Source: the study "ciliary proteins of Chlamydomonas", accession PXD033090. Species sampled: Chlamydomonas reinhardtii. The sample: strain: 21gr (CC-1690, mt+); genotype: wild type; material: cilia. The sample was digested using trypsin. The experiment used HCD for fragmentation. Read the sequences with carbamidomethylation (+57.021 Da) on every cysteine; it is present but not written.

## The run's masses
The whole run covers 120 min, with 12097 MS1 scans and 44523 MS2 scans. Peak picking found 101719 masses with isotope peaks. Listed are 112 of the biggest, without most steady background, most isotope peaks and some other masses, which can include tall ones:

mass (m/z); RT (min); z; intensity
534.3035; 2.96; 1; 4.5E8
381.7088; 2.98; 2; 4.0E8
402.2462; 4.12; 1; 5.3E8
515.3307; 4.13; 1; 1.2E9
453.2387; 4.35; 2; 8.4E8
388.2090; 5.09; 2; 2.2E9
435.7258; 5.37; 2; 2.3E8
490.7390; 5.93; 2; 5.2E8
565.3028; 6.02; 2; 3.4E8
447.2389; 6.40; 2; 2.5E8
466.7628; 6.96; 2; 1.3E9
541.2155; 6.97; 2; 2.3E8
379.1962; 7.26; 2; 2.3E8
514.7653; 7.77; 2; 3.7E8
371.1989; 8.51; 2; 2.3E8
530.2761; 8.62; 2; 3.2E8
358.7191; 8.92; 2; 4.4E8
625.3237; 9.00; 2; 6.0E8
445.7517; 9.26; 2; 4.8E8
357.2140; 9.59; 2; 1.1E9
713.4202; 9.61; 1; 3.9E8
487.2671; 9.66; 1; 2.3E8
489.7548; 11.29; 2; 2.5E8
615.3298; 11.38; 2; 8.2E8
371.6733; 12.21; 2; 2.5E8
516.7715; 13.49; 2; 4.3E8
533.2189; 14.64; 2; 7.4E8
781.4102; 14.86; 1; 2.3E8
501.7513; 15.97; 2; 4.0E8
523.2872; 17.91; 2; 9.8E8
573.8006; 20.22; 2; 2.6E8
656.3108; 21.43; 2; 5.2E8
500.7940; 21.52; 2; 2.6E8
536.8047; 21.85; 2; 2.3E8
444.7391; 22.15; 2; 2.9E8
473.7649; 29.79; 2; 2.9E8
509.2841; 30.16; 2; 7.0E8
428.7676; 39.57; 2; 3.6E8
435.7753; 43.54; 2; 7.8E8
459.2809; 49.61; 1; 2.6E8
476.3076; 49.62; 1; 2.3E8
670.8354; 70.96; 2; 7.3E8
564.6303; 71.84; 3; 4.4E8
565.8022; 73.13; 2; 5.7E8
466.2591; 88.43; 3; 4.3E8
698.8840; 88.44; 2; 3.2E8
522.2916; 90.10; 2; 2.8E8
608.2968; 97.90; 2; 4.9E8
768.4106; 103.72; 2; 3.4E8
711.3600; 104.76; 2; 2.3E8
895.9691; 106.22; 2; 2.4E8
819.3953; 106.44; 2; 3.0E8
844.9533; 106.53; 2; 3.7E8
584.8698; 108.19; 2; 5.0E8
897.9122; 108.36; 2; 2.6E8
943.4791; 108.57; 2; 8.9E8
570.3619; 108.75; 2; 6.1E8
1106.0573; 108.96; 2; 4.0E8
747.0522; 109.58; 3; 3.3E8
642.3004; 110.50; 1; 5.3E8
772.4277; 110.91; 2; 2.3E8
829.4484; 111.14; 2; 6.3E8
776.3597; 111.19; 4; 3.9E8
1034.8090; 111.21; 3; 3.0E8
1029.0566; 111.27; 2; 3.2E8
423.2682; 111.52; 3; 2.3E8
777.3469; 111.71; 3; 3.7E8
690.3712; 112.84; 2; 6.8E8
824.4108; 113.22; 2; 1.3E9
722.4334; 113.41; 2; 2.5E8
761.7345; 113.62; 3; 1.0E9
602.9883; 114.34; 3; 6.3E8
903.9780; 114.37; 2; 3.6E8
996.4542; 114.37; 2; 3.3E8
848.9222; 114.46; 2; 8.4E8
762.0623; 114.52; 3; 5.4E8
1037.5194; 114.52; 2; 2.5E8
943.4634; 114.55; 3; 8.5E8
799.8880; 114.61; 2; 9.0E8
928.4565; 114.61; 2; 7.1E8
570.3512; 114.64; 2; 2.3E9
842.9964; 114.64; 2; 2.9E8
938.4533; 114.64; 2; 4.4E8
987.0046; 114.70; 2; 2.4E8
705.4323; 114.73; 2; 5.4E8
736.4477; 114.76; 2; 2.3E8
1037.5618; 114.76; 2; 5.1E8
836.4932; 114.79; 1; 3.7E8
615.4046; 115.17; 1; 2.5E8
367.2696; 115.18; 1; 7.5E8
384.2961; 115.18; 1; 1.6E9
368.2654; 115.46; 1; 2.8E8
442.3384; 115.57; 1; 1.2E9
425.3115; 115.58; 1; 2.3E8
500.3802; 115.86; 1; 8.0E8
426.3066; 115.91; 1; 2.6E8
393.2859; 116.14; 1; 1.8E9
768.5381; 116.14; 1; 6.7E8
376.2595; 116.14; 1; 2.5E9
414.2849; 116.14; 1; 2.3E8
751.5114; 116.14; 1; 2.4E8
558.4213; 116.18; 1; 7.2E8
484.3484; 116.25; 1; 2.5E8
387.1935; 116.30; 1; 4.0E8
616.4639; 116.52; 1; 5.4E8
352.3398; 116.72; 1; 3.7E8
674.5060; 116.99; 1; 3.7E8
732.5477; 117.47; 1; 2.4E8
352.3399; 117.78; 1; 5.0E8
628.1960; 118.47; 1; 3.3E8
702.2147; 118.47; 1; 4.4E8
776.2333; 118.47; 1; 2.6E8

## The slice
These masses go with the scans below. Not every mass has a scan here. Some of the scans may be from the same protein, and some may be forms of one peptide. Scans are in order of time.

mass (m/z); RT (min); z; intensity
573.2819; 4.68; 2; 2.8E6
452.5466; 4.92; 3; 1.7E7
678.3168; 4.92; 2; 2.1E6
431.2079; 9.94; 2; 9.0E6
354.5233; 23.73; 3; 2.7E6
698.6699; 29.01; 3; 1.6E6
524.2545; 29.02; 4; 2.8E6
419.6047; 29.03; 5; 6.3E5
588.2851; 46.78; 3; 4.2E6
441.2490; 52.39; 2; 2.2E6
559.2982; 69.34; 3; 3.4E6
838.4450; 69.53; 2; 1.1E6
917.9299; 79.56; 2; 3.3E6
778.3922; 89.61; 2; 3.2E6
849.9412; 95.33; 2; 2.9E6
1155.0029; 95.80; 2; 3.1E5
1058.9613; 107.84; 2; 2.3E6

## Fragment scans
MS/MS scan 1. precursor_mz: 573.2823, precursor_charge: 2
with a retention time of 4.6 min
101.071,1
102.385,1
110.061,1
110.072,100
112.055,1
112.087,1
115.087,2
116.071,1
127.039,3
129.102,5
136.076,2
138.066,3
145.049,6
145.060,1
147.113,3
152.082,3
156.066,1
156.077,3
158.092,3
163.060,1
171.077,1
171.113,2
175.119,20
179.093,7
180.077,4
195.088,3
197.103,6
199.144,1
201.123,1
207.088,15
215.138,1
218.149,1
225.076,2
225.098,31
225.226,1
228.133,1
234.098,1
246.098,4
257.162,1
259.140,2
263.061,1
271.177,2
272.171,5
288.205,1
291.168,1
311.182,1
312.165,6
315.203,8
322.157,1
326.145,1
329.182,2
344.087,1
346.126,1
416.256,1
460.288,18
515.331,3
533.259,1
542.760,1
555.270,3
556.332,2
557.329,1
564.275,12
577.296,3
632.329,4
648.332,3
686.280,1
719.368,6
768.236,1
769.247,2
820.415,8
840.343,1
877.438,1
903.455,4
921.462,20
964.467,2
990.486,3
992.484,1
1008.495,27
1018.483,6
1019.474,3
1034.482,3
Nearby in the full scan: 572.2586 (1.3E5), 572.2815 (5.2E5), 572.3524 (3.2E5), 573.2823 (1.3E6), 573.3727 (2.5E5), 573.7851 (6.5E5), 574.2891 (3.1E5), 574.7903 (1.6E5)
First choice: HSTTSGDATLR
P(correct): 99%
Other candidates: none
Source protein: Flagellar associated protein (CHLRE_03g199500v5, A0A2K3DZI2)
Identified fragments: 110.072 -> imm(H), 112.087 -> imm(R-NH3), 145.060 -> int SG, 158.092 -> y1-NH3, 175.119 -> y1, 197.103 -> a2, 207.088 -> b2-H2O, 215.138 -> int TL, 225.098 -> b2, 271.177 -> y2-NH3, 288.205 -> y2, 326.145 -> b3, 460.288 -> y4, 564.275 -> prec-H2O++, 686.280 -> b7, 719.368 -> y7, 820.415 -> y8, 840.343 -> b9-H2O, 903.455 -> y9-H2O, 921.462 -> y9, 990.486 -> y10-H2O, 1008.495 -> y10

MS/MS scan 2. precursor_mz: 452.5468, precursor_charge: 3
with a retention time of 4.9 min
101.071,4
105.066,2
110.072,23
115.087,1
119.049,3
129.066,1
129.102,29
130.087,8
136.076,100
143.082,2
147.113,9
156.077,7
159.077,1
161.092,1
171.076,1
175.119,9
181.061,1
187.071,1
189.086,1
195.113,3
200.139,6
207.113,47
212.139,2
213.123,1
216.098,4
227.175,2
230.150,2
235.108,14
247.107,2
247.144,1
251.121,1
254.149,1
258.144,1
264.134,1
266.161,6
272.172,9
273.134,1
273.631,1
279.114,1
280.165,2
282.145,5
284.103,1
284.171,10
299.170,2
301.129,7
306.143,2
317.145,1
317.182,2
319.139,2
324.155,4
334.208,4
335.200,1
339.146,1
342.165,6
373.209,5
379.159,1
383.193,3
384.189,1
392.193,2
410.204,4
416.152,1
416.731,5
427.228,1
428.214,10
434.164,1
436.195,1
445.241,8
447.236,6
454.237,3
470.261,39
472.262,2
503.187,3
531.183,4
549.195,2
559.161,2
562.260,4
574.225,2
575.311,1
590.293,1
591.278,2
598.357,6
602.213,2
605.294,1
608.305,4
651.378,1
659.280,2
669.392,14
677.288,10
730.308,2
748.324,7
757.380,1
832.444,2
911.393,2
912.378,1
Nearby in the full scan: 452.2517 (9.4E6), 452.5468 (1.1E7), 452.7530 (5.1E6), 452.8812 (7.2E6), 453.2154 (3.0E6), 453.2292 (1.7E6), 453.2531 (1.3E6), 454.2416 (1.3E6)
First choice: KTSQYADDYHK
P(correct): 99%
Other candidates: none
Source protein: Flagellar associated protein (CHLRE_03g199500v5, A0A2K3DZI2)
Identified fragments: 101.071 -> imm(Q), 110.072 -> imm(H), 129.102 -> y1-H2O, 130.087 -> y1-NH3, 136.076 -> imm(Y), 147.113 -> y1, 159.077 -> int AD-CO, 161.092 -> int TS-CO, 171.076 -> int TS-H2O, 187.071 -> int AD, 189.086 -> int TS, 212.139 -> b2-H2O, 213.123 -> b2-NH3, 216.098 -> int SQ, 230.150 -> b2, 266.161 -> y2-H2O, 273.134 -> int YH-CO, 284.171 -> y2, 299.170 -> b3-H2O, 301.129 -> int YH, 317.145 -> int TSQ, 317.182 -> b3, 339.146 -> y5++, 379.159 -> int SQY, 427.228 -> b4-H2O, 428.214 -> b4-NH3, 445.241 -> b4, 447.236 -> y3, 531.183 -> int DDYH, 562.260 -> y4, 590.293 -> b5-H2O, 591.278 -> b5-NH3, 608.305 -> b5, 659.280 -> y5-H2O, 677.288 -> y5, 730.308 -> y6-H2O, 748.324 -> y6, 911.393 -> y7
Looks chimeric with: AYAKPPEK (2+), giving 235.108 -> b2, 306.143 -> b3, 373.209 -> y3, 470.261 -> y4, 598.357 -> y5, 669.392 -> y6

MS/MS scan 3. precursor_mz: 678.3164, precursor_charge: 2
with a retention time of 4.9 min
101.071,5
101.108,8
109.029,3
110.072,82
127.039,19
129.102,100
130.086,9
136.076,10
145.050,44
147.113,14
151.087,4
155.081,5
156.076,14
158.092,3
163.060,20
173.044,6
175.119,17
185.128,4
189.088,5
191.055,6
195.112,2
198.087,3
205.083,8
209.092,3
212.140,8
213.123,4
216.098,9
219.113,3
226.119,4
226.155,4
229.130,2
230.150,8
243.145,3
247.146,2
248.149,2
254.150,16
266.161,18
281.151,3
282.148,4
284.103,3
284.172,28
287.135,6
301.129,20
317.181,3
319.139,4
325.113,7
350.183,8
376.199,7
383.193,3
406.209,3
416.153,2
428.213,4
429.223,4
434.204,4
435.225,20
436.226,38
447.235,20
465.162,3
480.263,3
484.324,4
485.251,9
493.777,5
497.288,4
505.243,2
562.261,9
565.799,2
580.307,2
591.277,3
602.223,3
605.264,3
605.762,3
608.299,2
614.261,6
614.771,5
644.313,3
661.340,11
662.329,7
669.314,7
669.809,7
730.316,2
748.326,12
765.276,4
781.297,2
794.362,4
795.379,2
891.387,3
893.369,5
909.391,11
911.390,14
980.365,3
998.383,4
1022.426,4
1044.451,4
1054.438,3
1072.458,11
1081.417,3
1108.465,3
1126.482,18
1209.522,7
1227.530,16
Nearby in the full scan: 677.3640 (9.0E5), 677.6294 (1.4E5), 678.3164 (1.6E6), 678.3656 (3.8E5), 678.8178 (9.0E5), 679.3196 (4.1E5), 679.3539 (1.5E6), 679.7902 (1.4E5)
Same neutral mass as scan 2, in a different charge state and at about the same time. Recurring here: that scan's b3, b5, y1, y2, y3, y4, y6 and y7.
First choice: KTSQYADDYHK
P(correct): 99%
Other candidates: none
Source protein: Flagellar associated protein (CHLRE_03g199500v5, A0A2K3DZI2)
Identified fragments: 101.071 -> imm(Q), 101.108 -> a1, 110.072 -> imm(H), 129.102 -> y1-H2O, 130.086 -> y1-NH3, 136.076 -> imm(Y), 147.113 -> y1, 212.140 -> b2-H2O, 213.123 -> b2-NH3, 230.150 -> b2, 266.161 -> y2-H2O, 284.172 -> y2, 317.181 -> b3, 416.153 -> int DYH, 428.213 -> b4-NH3, 429.223 -> y3-H2O, 447.235 -> y3, 465.162 -> int YADD, 562.261 -> y4, 580.307 -> a5, 591.277 -> b5-NH3, 605.264 -> b10++, 605.762 -> b10++ isotope, 608.299 -> b5, 614.261 -> y10++, 669.314 -> prec-H2O++, 669.809 -> prec-NH3++, 730.316 -> y6-H2O, 748.326 -> y6, 794.362 -> b7, 891.387 -> b8-H2O, 893.369 -> y7-H2O, 909.391 -> b8, 911.390 -> y7, 1022.426 -> y8-NH3, 1054.438 -> b9-H2O, 1072.458 -> b9, 1108.465 -> y9-H2O, 1126.482 -> y9, 1209.522 -> b10, 1227.530 -> y10

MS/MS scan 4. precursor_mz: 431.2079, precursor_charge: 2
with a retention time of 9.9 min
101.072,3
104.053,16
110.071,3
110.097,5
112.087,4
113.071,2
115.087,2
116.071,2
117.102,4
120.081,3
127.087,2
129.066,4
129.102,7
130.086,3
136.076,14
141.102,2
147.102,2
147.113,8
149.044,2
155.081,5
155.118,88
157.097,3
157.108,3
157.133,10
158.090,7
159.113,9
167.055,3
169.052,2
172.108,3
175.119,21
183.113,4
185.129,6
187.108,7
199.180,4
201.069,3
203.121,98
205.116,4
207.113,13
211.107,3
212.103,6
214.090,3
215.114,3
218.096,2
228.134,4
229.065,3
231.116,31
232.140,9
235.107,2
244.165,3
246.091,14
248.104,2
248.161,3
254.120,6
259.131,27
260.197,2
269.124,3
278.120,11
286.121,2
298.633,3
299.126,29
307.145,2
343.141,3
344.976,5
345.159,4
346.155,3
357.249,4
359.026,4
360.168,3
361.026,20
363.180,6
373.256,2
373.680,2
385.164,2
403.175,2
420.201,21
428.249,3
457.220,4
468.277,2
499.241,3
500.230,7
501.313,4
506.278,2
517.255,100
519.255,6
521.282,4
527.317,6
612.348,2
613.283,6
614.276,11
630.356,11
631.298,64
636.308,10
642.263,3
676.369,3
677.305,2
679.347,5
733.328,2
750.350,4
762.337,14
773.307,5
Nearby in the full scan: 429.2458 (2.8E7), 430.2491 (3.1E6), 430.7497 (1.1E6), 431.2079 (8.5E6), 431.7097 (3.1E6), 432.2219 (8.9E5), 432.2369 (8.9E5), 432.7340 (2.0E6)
First choice: VMNPGMGR
P(correct): 99%
Other candidates: none
Source protein: Flagellar associated protein (CHLRE_03g199500v5, A0A2K3DZI2)
Identified fragments: 104.053 -> imm(M), 112.087 -> imm(R-NH3), 127.087 -> int PG-CO, 155.081 -> int PG, 157.108 -> y1-H2O, 158.090 -> y1-NH3, 175.119 -> y1, 203.121 -> a2, 212.103 -> int NP, 215.114 -> y2-NH3, 218.096 -> int MN-CO, 231.116 -> b2, 232.140 -> y2, 246.091 -> int MN, 259.131 -> y5++, 269.124 -> int NPG, 286.121 -> int PGM, 343.141 -> int MNP, 345.159 -> b3, 346.155 -> y3-NH3, 363.180 -> y3, 403.175 -> y4-NH3, 420.201 -> y4, 500.230 -> y5-NH3, 517.255 -> y5, 614.276 -> y6-NH3, 631.298 -> y6, 762.337 -> y7

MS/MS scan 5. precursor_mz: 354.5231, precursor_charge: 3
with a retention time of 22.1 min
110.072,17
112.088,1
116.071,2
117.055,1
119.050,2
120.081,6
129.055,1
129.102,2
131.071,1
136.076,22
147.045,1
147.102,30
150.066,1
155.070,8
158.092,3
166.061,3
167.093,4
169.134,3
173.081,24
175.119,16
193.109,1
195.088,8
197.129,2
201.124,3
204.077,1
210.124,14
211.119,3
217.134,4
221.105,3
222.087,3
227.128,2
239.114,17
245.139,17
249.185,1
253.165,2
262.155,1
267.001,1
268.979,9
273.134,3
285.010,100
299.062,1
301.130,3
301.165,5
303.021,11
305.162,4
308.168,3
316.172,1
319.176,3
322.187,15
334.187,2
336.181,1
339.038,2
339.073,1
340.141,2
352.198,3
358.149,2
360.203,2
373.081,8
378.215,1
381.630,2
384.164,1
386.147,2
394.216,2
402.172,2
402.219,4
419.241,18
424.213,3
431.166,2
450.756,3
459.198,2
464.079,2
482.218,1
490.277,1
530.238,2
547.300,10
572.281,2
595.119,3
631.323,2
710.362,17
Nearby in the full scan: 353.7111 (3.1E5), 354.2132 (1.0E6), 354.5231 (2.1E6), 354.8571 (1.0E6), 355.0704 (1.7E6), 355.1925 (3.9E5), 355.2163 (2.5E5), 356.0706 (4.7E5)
First choice: LTHYGAPFR
P(correct): 99%
Other candidates: none
Source protein: Flagellar associated protein (CHLRE_03g199500v5, A0A2K3DZI2)
Identified fragments: 110.072 -> imm(H), 112.088 -> imm(R-NH3), 120.081 -> imm(F), 136.076 -> imm(Y), 158.092 -> y1-NH3, 175.119 -> y1, 197.129 -> b2-H2O, 210.124 -> y3++, 305.162 -> y2-NH3, 322.187 -> y2, 334.187 -> b3-H2O, 352.198 -> b3, 358.149 -> int HYG, 419.241 -> y3, 424.213 -> y7++, 459.198 -> int THYG, 490.277 -> y4, 547.300 -> y5, 572.281 -> b5, 710.362 -> y6

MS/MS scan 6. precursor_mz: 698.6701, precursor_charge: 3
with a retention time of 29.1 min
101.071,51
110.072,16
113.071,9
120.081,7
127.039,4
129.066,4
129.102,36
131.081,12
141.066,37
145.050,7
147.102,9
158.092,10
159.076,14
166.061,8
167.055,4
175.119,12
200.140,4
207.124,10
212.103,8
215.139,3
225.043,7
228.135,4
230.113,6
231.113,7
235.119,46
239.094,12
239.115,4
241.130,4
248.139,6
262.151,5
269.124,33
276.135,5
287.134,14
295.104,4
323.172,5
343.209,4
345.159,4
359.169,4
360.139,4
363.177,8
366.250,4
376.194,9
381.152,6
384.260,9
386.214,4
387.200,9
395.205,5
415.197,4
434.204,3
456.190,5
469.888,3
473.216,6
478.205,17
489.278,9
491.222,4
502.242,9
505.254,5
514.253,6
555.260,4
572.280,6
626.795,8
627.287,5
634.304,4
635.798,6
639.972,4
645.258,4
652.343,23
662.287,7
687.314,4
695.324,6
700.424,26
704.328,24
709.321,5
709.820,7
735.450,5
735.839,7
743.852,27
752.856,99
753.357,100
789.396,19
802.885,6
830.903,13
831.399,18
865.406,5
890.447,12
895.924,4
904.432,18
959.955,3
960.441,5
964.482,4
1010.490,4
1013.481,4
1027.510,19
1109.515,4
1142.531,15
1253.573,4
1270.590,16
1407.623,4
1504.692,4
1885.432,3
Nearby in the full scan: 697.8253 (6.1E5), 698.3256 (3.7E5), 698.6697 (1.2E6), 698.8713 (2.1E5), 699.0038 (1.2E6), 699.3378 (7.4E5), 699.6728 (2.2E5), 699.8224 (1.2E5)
First choice: GTQFGVPHQDHTHYINSR
P(correct): 99%
Other candidates: none
Source protein: Flagellar associated protein (CHLRE_03g199500v5, A0A2K3DZI2)
Identified fragments: 101.071 -> imm(Q), 110.072 -> imm(H), 120.081 -> imm(F), 131.081 -> a2, 141.066 -> b2-H2O, 158.092 -> y1-NH3, 159.076 -> b2, 175.119 -> y1, 200.140 -> int IN-CO, 207.124 -> int PH-CO, 212.103 -> int TQ-H2O, 228.135 -> int IN, 230.113 -> int TQ, 235.119 -> int PH, 239.115 -> int HT, 248.139 -> int QF-CO, 262.151 -> y2, 269.124 -> b3-H2O, 276.135 -> int QF, 287.134 -> b3, 359.169 -> y3-NH3, 363.177 -> int PHQ, 376.194 -> y3, 381.152 -> int HQD, 395.205 -> y6++, 434.204 -> b4, 473.216 -> b5-H2O, 478.205 -> int PHQD, 489.278 -> y4, 491.222 -> b5, 505.254 -> y8-H2O++, 514.253 -> y8++, 572.280 -> b6-H2O, 626.795 -> y10-H2O++, 627.287 -> y10-NH3++, 635.798 -> y10++, 652.343 -> y5, 695.324 -> y11-H2O++, 704.328 -> y11++, 743.852 -> y12-H2O++, 752.856 -> y12++, 753.357 -> y12++ isotope, 789.396 -> y6, 830.903 -> y14++, 831.399 -> y14++ isotope, 890.447 -> y7, 895.924 -> y15-NH3++, 904.432 -> y15++, 959.955 -> y16-NH3++, 960.441 -> b17++, 1010.490 -> y8-NH3, 1027.510 -> y8, 1142.531 -> y9, 1253.573 -> y10-NH3, 1270.590 -> y10, 1504.692 -> y12

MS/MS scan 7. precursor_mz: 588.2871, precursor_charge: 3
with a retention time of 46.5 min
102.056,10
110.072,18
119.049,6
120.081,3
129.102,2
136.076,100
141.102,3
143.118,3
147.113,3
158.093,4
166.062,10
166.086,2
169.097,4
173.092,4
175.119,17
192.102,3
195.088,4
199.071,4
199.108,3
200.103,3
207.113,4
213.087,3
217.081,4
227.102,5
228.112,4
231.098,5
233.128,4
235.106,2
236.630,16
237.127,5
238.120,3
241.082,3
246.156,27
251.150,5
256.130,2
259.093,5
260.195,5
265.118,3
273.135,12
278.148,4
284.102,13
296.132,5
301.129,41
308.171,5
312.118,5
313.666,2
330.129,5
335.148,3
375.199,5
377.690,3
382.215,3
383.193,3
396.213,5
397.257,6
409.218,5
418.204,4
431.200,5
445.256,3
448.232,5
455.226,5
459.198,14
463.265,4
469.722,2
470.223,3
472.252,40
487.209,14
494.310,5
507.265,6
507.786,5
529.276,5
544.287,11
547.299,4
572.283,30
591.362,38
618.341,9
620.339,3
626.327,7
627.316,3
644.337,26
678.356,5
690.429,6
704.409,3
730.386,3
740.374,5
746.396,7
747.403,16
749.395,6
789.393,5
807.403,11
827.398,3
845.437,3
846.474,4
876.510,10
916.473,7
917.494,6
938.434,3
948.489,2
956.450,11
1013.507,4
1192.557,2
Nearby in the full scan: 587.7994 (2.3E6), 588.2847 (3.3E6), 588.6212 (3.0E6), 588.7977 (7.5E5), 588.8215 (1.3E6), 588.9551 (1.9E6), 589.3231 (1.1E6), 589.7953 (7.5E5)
First choice: YTGHIPASEYATPEAR
P(correct): 99%
Other candidates: none
Source protein: Flagellar associated protein (CHLRE_03g199500v5, A0A2K3DZI2)
Identified fragments: 102.056 -> imm(E), 110.072 -> imm(H), 136.076 -> imm(Y), 141.102 -> int PA-CO, 158.093 -> y1-NH3, 169.097 -> int PA, 173.092 -> int AT, 175.119 -> y1, 195.088 -> int GH, 199.071 -> int SE-H2O, 199.108 -> int TP, 207.113 -> int YA-CO, 217.081 -> int SE, 227.102 -> int PE, 235.106 -> int YA, 236.630 -> y4++, 238.120 -> int PAS-H2O, 246.156 -> y2, 251.150 -> int HI, 256.130 -> int PAS, 265.118 -> b2, 278.148 -> y5-H2O++, 308.171 -> int GHI, 313.666 -> y6-H2O++, 375.199 -> y3, 409.218 -> int TGHI, 455.226 -> y4-NH3, 459.198 -> b4, 469.722 -> b9-H2O++, 470.223 -> b9-H2O++ isotope, 472.252 -> y4, 544.287 -> a5, 572.283 -> b5, 626.327 -> y6-H2O, 627.316 -> y6-NH3, 644.337 -> y6, 740.374 -> b7, 789.393 -> y7-H2O, 807.403 -> y7, 827.398 -> b8, 938.434 -> b9-H2O, 956.450 -> b9
Looks chimeric with: YHWVPPHLK (2+), giving 147.113 -> y1, 260.195 -> y2, 301.129 -> b2, 397.257 -> y3, 487.209 -> b3, 494.310 -> y4, 591.362 -> y5, 690.429 -> y6, 876.510 -> y7

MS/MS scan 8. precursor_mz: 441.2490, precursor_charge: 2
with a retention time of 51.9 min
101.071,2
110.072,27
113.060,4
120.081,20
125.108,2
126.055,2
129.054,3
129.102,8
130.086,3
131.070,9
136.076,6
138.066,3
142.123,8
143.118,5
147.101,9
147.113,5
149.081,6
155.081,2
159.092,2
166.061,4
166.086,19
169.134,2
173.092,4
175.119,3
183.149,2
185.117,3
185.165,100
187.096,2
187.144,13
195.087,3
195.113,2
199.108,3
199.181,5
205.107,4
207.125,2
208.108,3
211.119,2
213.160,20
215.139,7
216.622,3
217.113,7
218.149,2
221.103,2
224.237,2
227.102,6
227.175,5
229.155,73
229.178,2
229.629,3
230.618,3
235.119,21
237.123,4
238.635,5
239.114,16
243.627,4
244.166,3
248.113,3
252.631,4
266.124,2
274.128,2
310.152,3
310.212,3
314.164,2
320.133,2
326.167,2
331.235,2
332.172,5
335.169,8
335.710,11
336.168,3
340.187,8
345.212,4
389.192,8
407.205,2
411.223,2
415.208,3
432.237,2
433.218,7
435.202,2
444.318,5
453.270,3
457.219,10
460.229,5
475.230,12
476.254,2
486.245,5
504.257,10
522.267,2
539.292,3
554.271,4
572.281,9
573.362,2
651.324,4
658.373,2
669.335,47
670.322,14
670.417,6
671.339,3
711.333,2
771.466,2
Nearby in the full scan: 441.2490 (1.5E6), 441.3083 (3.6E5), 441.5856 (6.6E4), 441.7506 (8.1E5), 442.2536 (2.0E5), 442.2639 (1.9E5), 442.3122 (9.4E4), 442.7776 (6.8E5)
First choice: VLPPHTAF
P(correct): 95%
Other candidates: none
Source protein: Flagellar associated protein (CHLRE_03g199500v5, A0A2K3DZI2)
Identified fragments: 110.072 -> imm(H), 120.081 -> imm(F), 166.086 -> y1, 185.165 -> a2, 213.160 -> b2, 237.123 -> y2, 310.152 -> int HTA, 310.212 -> b3, 326.167 -> y6-H2O++, 332.172 -> int PPH, 335.169 -> y6++, 336.168 -> int PHT, 407.205 -> int PHTA, 433.218 -> int PPHT, 457.219 -> y4-H2O, 475.230 -> y4, 504.257 -> int PPHTA, 554.271 -> y5-H2O, 572.281 -> y5, 651.324 -> y6-H2O, 669.335 -> y6

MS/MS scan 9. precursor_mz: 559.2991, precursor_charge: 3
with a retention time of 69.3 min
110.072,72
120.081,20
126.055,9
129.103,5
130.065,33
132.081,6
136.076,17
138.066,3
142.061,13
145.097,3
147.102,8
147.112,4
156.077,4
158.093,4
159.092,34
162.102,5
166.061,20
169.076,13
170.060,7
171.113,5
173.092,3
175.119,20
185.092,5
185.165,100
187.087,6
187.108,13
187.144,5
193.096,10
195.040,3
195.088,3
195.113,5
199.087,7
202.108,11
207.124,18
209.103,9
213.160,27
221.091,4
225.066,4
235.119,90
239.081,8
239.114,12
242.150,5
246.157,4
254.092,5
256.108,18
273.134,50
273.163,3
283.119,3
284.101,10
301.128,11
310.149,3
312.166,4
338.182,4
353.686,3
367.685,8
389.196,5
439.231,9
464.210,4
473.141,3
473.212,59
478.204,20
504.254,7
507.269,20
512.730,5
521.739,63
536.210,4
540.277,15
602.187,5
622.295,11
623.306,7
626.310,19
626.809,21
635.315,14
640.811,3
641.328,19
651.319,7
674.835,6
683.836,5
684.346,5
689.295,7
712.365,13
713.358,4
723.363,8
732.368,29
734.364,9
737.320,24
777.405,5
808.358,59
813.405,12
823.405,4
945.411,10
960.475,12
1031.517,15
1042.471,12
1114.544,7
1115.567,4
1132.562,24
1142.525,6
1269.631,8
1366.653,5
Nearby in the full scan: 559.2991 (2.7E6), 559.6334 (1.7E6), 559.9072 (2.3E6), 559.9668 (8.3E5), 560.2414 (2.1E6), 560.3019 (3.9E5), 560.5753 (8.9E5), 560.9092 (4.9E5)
Compared with scan 8, the neutral mass is about 794.39 Da heavier. Shared peaks include scan 8's b2. Shifted by that mass, divided by the ion's charge: that scan's y1 to 960.475 (y8 here), y2 to 1031.517 (y9 here), y4 to 1269.631 (y11 here), y5 to 1366.653 (y12 here), y6++ to 732.368 (y13++ here).
First choice: VLPPHTAFTATTTYR
P(correct): 99%
Other candidates: none
Source protein: Flagellar associated protein (CHLRE_03g199500v5, A0A2K3DZI2)
Identified fragments: 110.072 -> imm(H), 120.081 -> imm(F), 136.076 -> imm(Y), 158.093 -> y1-NH3, 175.119 -> y1, 185.165 -> a2, 213.160 -> b2, 310.149 -> int HTA, 312.166 -> y5-H2O++, 338.182 -> y2, 439.231 -> y3, 504.254 -> int PPHTA, 540.277 -> y4, 623.306 -> y5-H2O, 626.310 -> y11-H2O++, 626.809 -> y11-NH3++, 635.315 -> y11++, 641.328 -> y5, 674.835 -> y12-H2O++, 683.836 -> y12++, 712.365 -> y6, 723.363 -> y13-H2O++, 732.368 -> y13++, 813.405 -> y7, 960.475 -> y8, 1031.517 -> y9, 1114.544 -> y10-H2O, 1132.562 -> y10, 1269.631 -> y11, 1366.653 -> y12
Looks chimeric with: NWGYDPHADDFNAR (3+), giving 246.157 -> y2, 301.128 -> b2, 507.269 -> y4, 622.295 -> y5, 737.320 -> y6, 808.358 -> y7, 945.411 -> y8, 1042.471 -> y9

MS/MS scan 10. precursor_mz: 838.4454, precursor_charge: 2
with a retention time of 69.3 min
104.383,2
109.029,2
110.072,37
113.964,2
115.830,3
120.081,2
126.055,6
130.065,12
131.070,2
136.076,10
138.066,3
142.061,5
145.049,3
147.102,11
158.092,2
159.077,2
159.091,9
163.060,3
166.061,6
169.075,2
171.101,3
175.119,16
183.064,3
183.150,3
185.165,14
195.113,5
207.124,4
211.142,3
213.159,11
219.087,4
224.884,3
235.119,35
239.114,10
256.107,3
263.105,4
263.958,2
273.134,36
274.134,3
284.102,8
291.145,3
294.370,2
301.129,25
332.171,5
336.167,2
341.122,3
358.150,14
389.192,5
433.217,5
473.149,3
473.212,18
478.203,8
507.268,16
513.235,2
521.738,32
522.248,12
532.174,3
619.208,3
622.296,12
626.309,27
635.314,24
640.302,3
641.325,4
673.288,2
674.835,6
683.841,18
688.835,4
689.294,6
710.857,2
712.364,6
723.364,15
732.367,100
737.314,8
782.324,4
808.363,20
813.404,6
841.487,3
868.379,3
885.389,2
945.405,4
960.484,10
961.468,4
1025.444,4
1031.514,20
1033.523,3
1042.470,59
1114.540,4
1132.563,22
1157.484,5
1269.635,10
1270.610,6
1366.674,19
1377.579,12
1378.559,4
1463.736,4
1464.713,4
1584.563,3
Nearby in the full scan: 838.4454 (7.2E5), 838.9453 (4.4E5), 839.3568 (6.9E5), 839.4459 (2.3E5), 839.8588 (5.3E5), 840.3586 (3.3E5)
The same neutral mass as scan 9, in a different charge state and at about the same time. The peaks in common include that scan's y7, y8, y9, y10, y11++, y12, y12++ and y13++.
First choice: VLPPHTAFTATTTYR
P(correct): 99%
Other candidates: none
Source protein: Flagellar associated protein (CHLRE_03g199500v5, A0A2K3DZI2)
Identified fragments: 110.072 -> imm(H), 120.081 -> imm(F), 136.076 -> imm(Y), 158.092 -> y1-NH3, 175.119 -> y1, 183.150 -> int LP-CO, 185.165 -> a2, 195.113 -> int PP, 207.124 -> int PH-CO, 211.142 -> int LP, 213.159 -> b2, 235.119 -> int PH, 239.114 -> int HT, 332.171 -> int PPH, 336.167 -> int PHT, 433.217 -> int PPHT, 626.309 -> y11-H2O++, 635.314 -> y11++, 641.325 -> y5, 674.835 -> y12-H2O++, 683.841 -> y12++, 712.364 -> y6, 723.364 -> y13-H2O++, 732.367 -> y13++, 813.404 -> y7, 960.484 -> y8, 1031.514 -> y9, 1132.563 -> y10, 1366.674 -> y12, 1463.736 -> y13
Looks chimeric with: NWGYDPHADDFNAR (2+), giving 301.129 -> b2, 358.150 -> b3, 507.268 -> y4, 622.296 -> y5, 808.363 -> y7, 1042.470 -> y9, 1377.579 -> y12

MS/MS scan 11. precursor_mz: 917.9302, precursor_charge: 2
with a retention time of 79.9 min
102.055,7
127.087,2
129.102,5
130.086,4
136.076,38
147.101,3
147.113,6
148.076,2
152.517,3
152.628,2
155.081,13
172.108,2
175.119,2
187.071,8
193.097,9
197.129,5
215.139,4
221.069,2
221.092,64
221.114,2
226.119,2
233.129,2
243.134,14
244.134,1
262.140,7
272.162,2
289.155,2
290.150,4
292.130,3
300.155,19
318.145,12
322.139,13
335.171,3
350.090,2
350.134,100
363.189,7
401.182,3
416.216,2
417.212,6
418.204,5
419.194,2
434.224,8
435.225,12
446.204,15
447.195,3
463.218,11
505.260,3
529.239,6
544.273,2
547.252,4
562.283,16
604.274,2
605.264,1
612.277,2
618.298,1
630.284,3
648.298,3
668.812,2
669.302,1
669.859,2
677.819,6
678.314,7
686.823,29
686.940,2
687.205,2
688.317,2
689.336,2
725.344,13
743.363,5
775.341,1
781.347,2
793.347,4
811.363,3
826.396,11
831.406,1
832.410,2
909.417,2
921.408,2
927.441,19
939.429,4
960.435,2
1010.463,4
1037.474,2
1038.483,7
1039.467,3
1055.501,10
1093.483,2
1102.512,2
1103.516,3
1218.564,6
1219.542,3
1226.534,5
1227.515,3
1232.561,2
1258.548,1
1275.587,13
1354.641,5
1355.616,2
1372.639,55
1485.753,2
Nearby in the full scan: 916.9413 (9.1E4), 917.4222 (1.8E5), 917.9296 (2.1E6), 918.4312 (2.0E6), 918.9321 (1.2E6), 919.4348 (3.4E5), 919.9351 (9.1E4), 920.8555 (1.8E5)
First choice: YGELPGYQTTYGAATDK
P(correct): 99%
Other candidates: none
Source protein: Flagellar associated protein (CHLRE_03g199500v5, A0A2K3DZI2)
Identified fragments: 102.055 -> imm(E), 127.087 -> int PG-CO, 129.102 -> y1-H2O, 130.086 -> y1-NH3, 136.076 -> imm(Y), 147.113 -> y1, 155.081 -> int PG, 187.071 -> int GE, 193.097 -> a2, 215.139 -> int EL-CO, 221.092 -> b2, 243.134 -> int EL, 262.140 -> y2, 292.130 -> int YQ, 300.155 -> int GEL, 318.145 -> int PGY, 322.139 -> a3, 350.134 -> b3, 363.189 -> y3, 416.216 -> y4-H2O, 434.224 -> y4, 435.225 -> a4, 446.204 -> int PGYQ, 463.218 -> b4, 505.260 -> y5, 544.273 -> y6-H2O, 547.252 -> int PGYQT, 562.283 -> y6, 648.298 -> int PGYQTT, 677.819 -> y13-H2O++, 678.314 -> y13-NH3++, 686.823 -> y13++, 725.344 -> y7, 743.363 -> y14++, 826.396 -> y8, 909.417 -> prec-NH3++, 927.441 -> y9, 1038.483 -> y10-NH3, 1055.501 -> y10, 1093.483 -> b10-NH3, 1218.564 -> y11, 1258.548 -> y12-NH3, 1275.587 -> y12, 1355.616 -> y13-NH3, 1372.639 -> y13

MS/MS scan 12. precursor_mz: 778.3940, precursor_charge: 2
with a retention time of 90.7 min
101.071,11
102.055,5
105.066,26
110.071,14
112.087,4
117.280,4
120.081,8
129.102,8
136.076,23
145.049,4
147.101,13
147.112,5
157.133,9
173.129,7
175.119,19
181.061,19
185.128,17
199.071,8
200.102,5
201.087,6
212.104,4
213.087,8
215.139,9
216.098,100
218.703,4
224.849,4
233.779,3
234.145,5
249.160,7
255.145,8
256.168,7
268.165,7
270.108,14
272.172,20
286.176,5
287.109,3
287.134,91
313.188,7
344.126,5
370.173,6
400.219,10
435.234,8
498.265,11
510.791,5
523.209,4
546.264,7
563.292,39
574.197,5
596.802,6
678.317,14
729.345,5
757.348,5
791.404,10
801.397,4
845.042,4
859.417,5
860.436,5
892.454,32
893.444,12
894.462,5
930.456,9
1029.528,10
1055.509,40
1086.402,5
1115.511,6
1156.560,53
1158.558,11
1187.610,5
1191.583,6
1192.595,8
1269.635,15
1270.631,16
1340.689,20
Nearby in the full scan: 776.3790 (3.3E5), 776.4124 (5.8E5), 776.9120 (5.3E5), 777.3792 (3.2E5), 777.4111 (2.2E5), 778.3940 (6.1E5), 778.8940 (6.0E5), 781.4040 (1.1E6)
First choice: SQALTYTLDQYPR
P(correct): 99%
Other candidates: none
Source protein: Flagellar associated protein (CHLRE_03g199500v5, A0A2K3DZI2)
Identified fragments: 101.071 -> imm(Q), 112.087 -> imm(R-NH3), 136.076 -> imm(Y), 157.133 -> int AL-CO, 175.119 -> y1, 185.128 -> int AL, 199.071 -> b2-NH3, 200.102 -> int QA, 215.139 -> int LT, 216.098 -> b2, 255.145 -> y2-NH3, 268.165 -> int ALT-H2O, 270.108 -> b3-NH3, 272.172 -> y2, 286.176 -> int ALT, 287.134 -> b3, 313.188 -> int QAL, 400.219 -> b4, 435.234 -> y3, 546.264 -> y4-NH3, 563.292 -> y4, 678.317 -> y5, 791.404 -> y6, 892.454 -> y7, 1055.509 -> y8, 1156.560 -> y9, 1269.635 -> y10, 1270.631 -> y10 isotope, 1340.689 -> y11

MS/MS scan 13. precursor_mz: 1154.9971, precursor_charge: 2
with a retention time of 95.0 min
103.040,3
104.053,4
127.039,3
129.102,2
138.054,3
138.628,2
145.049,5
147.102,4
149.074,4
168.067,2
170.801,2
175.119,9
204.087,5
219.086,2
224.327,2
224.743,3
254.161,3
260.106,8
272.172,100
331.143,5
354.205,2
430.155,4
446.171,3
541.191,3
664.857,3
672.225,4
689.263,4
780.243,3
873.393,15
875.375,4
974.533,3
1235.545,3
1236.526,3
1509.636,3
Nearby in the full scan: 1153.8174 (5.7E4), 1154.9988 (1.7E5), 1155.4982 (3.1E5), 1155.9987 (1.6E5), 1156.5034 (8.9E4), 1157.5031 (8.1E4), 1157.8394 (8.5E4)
First choice: MQADNELNGTGSFAPSNMGDPR
P(correct): 90%
Other candidates: none
Source protein: Flagellar associated protein (CHLRE_03g199500v5, A0A2K3DZI2)
Identified fragments: 104.053 -> imm(M), 175.119 -> y1, 254.161 -> y2-H2O, 260.106 -> b2, 272.172 -> y2, 331.143 -> b3, 430.155 -> int ADNE, 446.171 -> b4, 672.225 -> b6-NH3, 689.263 -> b6, 873.393 -> y8, 1235.545 -> y12

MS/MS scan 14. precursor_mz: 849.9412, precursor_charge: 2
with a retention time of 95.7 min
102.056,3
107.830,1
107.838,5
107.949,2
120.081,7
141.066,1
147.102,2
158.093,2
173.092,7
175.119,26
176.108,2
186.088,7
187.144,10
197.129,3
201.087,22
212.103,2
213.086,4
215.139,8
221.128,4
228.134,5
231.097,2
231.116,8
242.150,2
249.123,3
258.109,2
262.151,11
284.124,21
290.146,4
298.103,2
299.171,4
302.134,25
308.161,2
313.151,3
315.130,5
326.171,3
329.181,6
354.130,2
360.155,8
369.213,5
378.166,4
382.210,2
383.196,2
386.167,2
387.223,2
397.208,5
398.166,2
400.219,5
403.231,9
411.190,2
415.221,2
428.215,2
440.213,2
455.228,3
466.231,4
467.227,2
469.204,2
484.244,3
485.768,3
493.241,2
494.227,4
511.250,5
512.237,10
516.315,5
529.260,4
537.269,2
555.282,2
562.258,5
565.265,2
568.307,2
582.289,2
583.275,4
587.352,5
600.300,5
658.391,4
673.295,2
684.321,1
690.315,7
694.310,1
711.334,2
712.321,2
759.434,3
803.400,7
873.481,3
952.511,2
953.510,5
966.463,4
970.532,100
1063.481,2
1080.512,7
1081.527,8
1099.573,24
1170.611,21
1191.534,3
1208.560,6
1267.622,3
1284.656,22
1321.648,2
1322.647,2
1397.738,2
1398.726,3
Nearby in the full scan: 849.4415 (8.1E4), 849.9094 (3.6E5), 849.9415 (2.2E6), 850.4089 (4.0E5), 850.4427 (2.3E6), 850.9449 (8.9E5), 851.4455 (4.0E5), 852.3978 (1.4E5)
First choice: AETLNAEPNTAAILDR
P(correct): 99%
Other candidates: none
Source protein: Flagellar associated protein (CHLRE_03g199500v5, A0A2K3DZI2)
Identified fragments: 102.056 -> imm(E), 158.093 -> y1-NH3, 173.092 -> a2, 175.119 -> y1, 186.088 -> int NA, 187.144 -> int TL-CO, 197.129 -> int TL-H2O, 201.087 -> b2, 212.103 -> int PN, 213.086 -> int ET-H2O, 215.139 -> int TL, 228.134 -> int LN, 231.097 -> int ET, 284.124 -> b3-H2O, 290.146 -> y2, 299.171 -> int LNA, 302.134 -> b3, 313.151 -> int PNT, 315.130 -> int NAE, 329.181 -> int TLN, 387.223 -> a4, 397.208 -> b4-H2O, 400.219 -> int TLNA, 403.231 -> y3, 415.221 -> b4, 428.215 -> int LNAE, 455.228 -> int PNTAA, 485.768 -> y9++, 511.250 -> b5-H2O, 512.237 -> b5-NH3, 516.315 -> y4, 529.260 -> b5, 568.307 -> int PNTAAI, 582.289 -> b6-H2O, 583.275 -> b6-NH3, 587.352 -> y5, 600.300 -> b6, 658.391 -> y6, 711.334 -> b7-H2O, 712.321 -> b7-NH3, 759.434 -> y7, 873.481 -> y8, 952.511 -> y9-H2O, 953.510 -> y9-NH3, 970.532 -> y9, 1099.573 -> y10, 1170.611 -> y11, 1267.622 -> y12-NH3, 1284.656 -> y12, 1397.738 -> y13

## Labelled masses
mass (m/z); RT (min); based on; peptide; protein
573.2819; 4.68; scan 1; HSTTSGDATLR; Flagellar associated protein (A0A2K3DZI2)
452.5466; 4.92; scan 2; KTSQYADDYHK; Flagellar associated protein (A0A2K3DZI2)
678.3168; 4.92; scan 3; KTSQYADDYHK; Flagellar associated protein (A0A2K3DZI2)
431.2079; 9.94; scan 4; VMNPGMGR; Flagellar associated protein (A0A2K3DZI2)
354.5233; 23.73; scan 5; LTHYGAPFR; Flagellar associated protein (A0A2K3DZI2)
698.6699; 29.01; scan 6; GTQFGVPHQDHTHYINSR; Flagellar associated protein (A0A2K3DZI2)
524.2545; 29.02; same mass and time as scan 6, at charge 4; GTQFGVPHQDHTHYINSR; Flagellar associated protein (A0A2K3DZI2)
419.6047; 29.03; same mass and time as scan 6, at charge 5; GTQFGVPHQDHTHYINSR; Flagellar associated protein (A0A2K3DZI2)
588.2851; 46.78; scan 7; YTGHIPASEYATPEAR; Flagellar associated protein (A0A2K3DZI2)
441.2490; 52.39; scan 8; VLPPHTAF; Flagellar associated protein (A0A2K3DZI2)
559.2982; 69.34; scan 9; VLPPHTAFTATTTYR; Flagellar associated protein (A0A2K3DZI2)
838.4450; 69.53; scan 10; VLPPHTAFTATTTYR; Flagellar associated protein (A0A2K3DZI2)
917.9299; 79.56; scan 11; YGELPGYQTTYGAATDK; Flagellar associated protein (A0A2K3DZI2)
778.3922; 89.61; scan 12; SQALTYTLDQYPR; Flagellar associated protein (A0A2K3DZI2)
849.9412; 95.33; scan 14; AETLNAEPNTAAILDR; Flagellar associated protein (A0A2K3DZI2)
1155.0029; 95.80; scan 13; MQADNELNGTGSFAPSNMGDPR; Flagellar associated protein (A0A2K3DZI2)
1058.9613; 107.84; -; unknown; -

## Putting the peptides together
- Scans 1, 2, 3, 4, 5, 6, 7, 8, 9, 10, 11, 12, 13 and 14: 12 peptides of Flagellar associated protein (CHLRE_03g199500v5, A0A2K3DZI2). These scans cover residues 67-77, 98-128, 217-233, 237-258, 265-272, 322-337, 351-363, 393-421 and 469-477 of its 483 residues.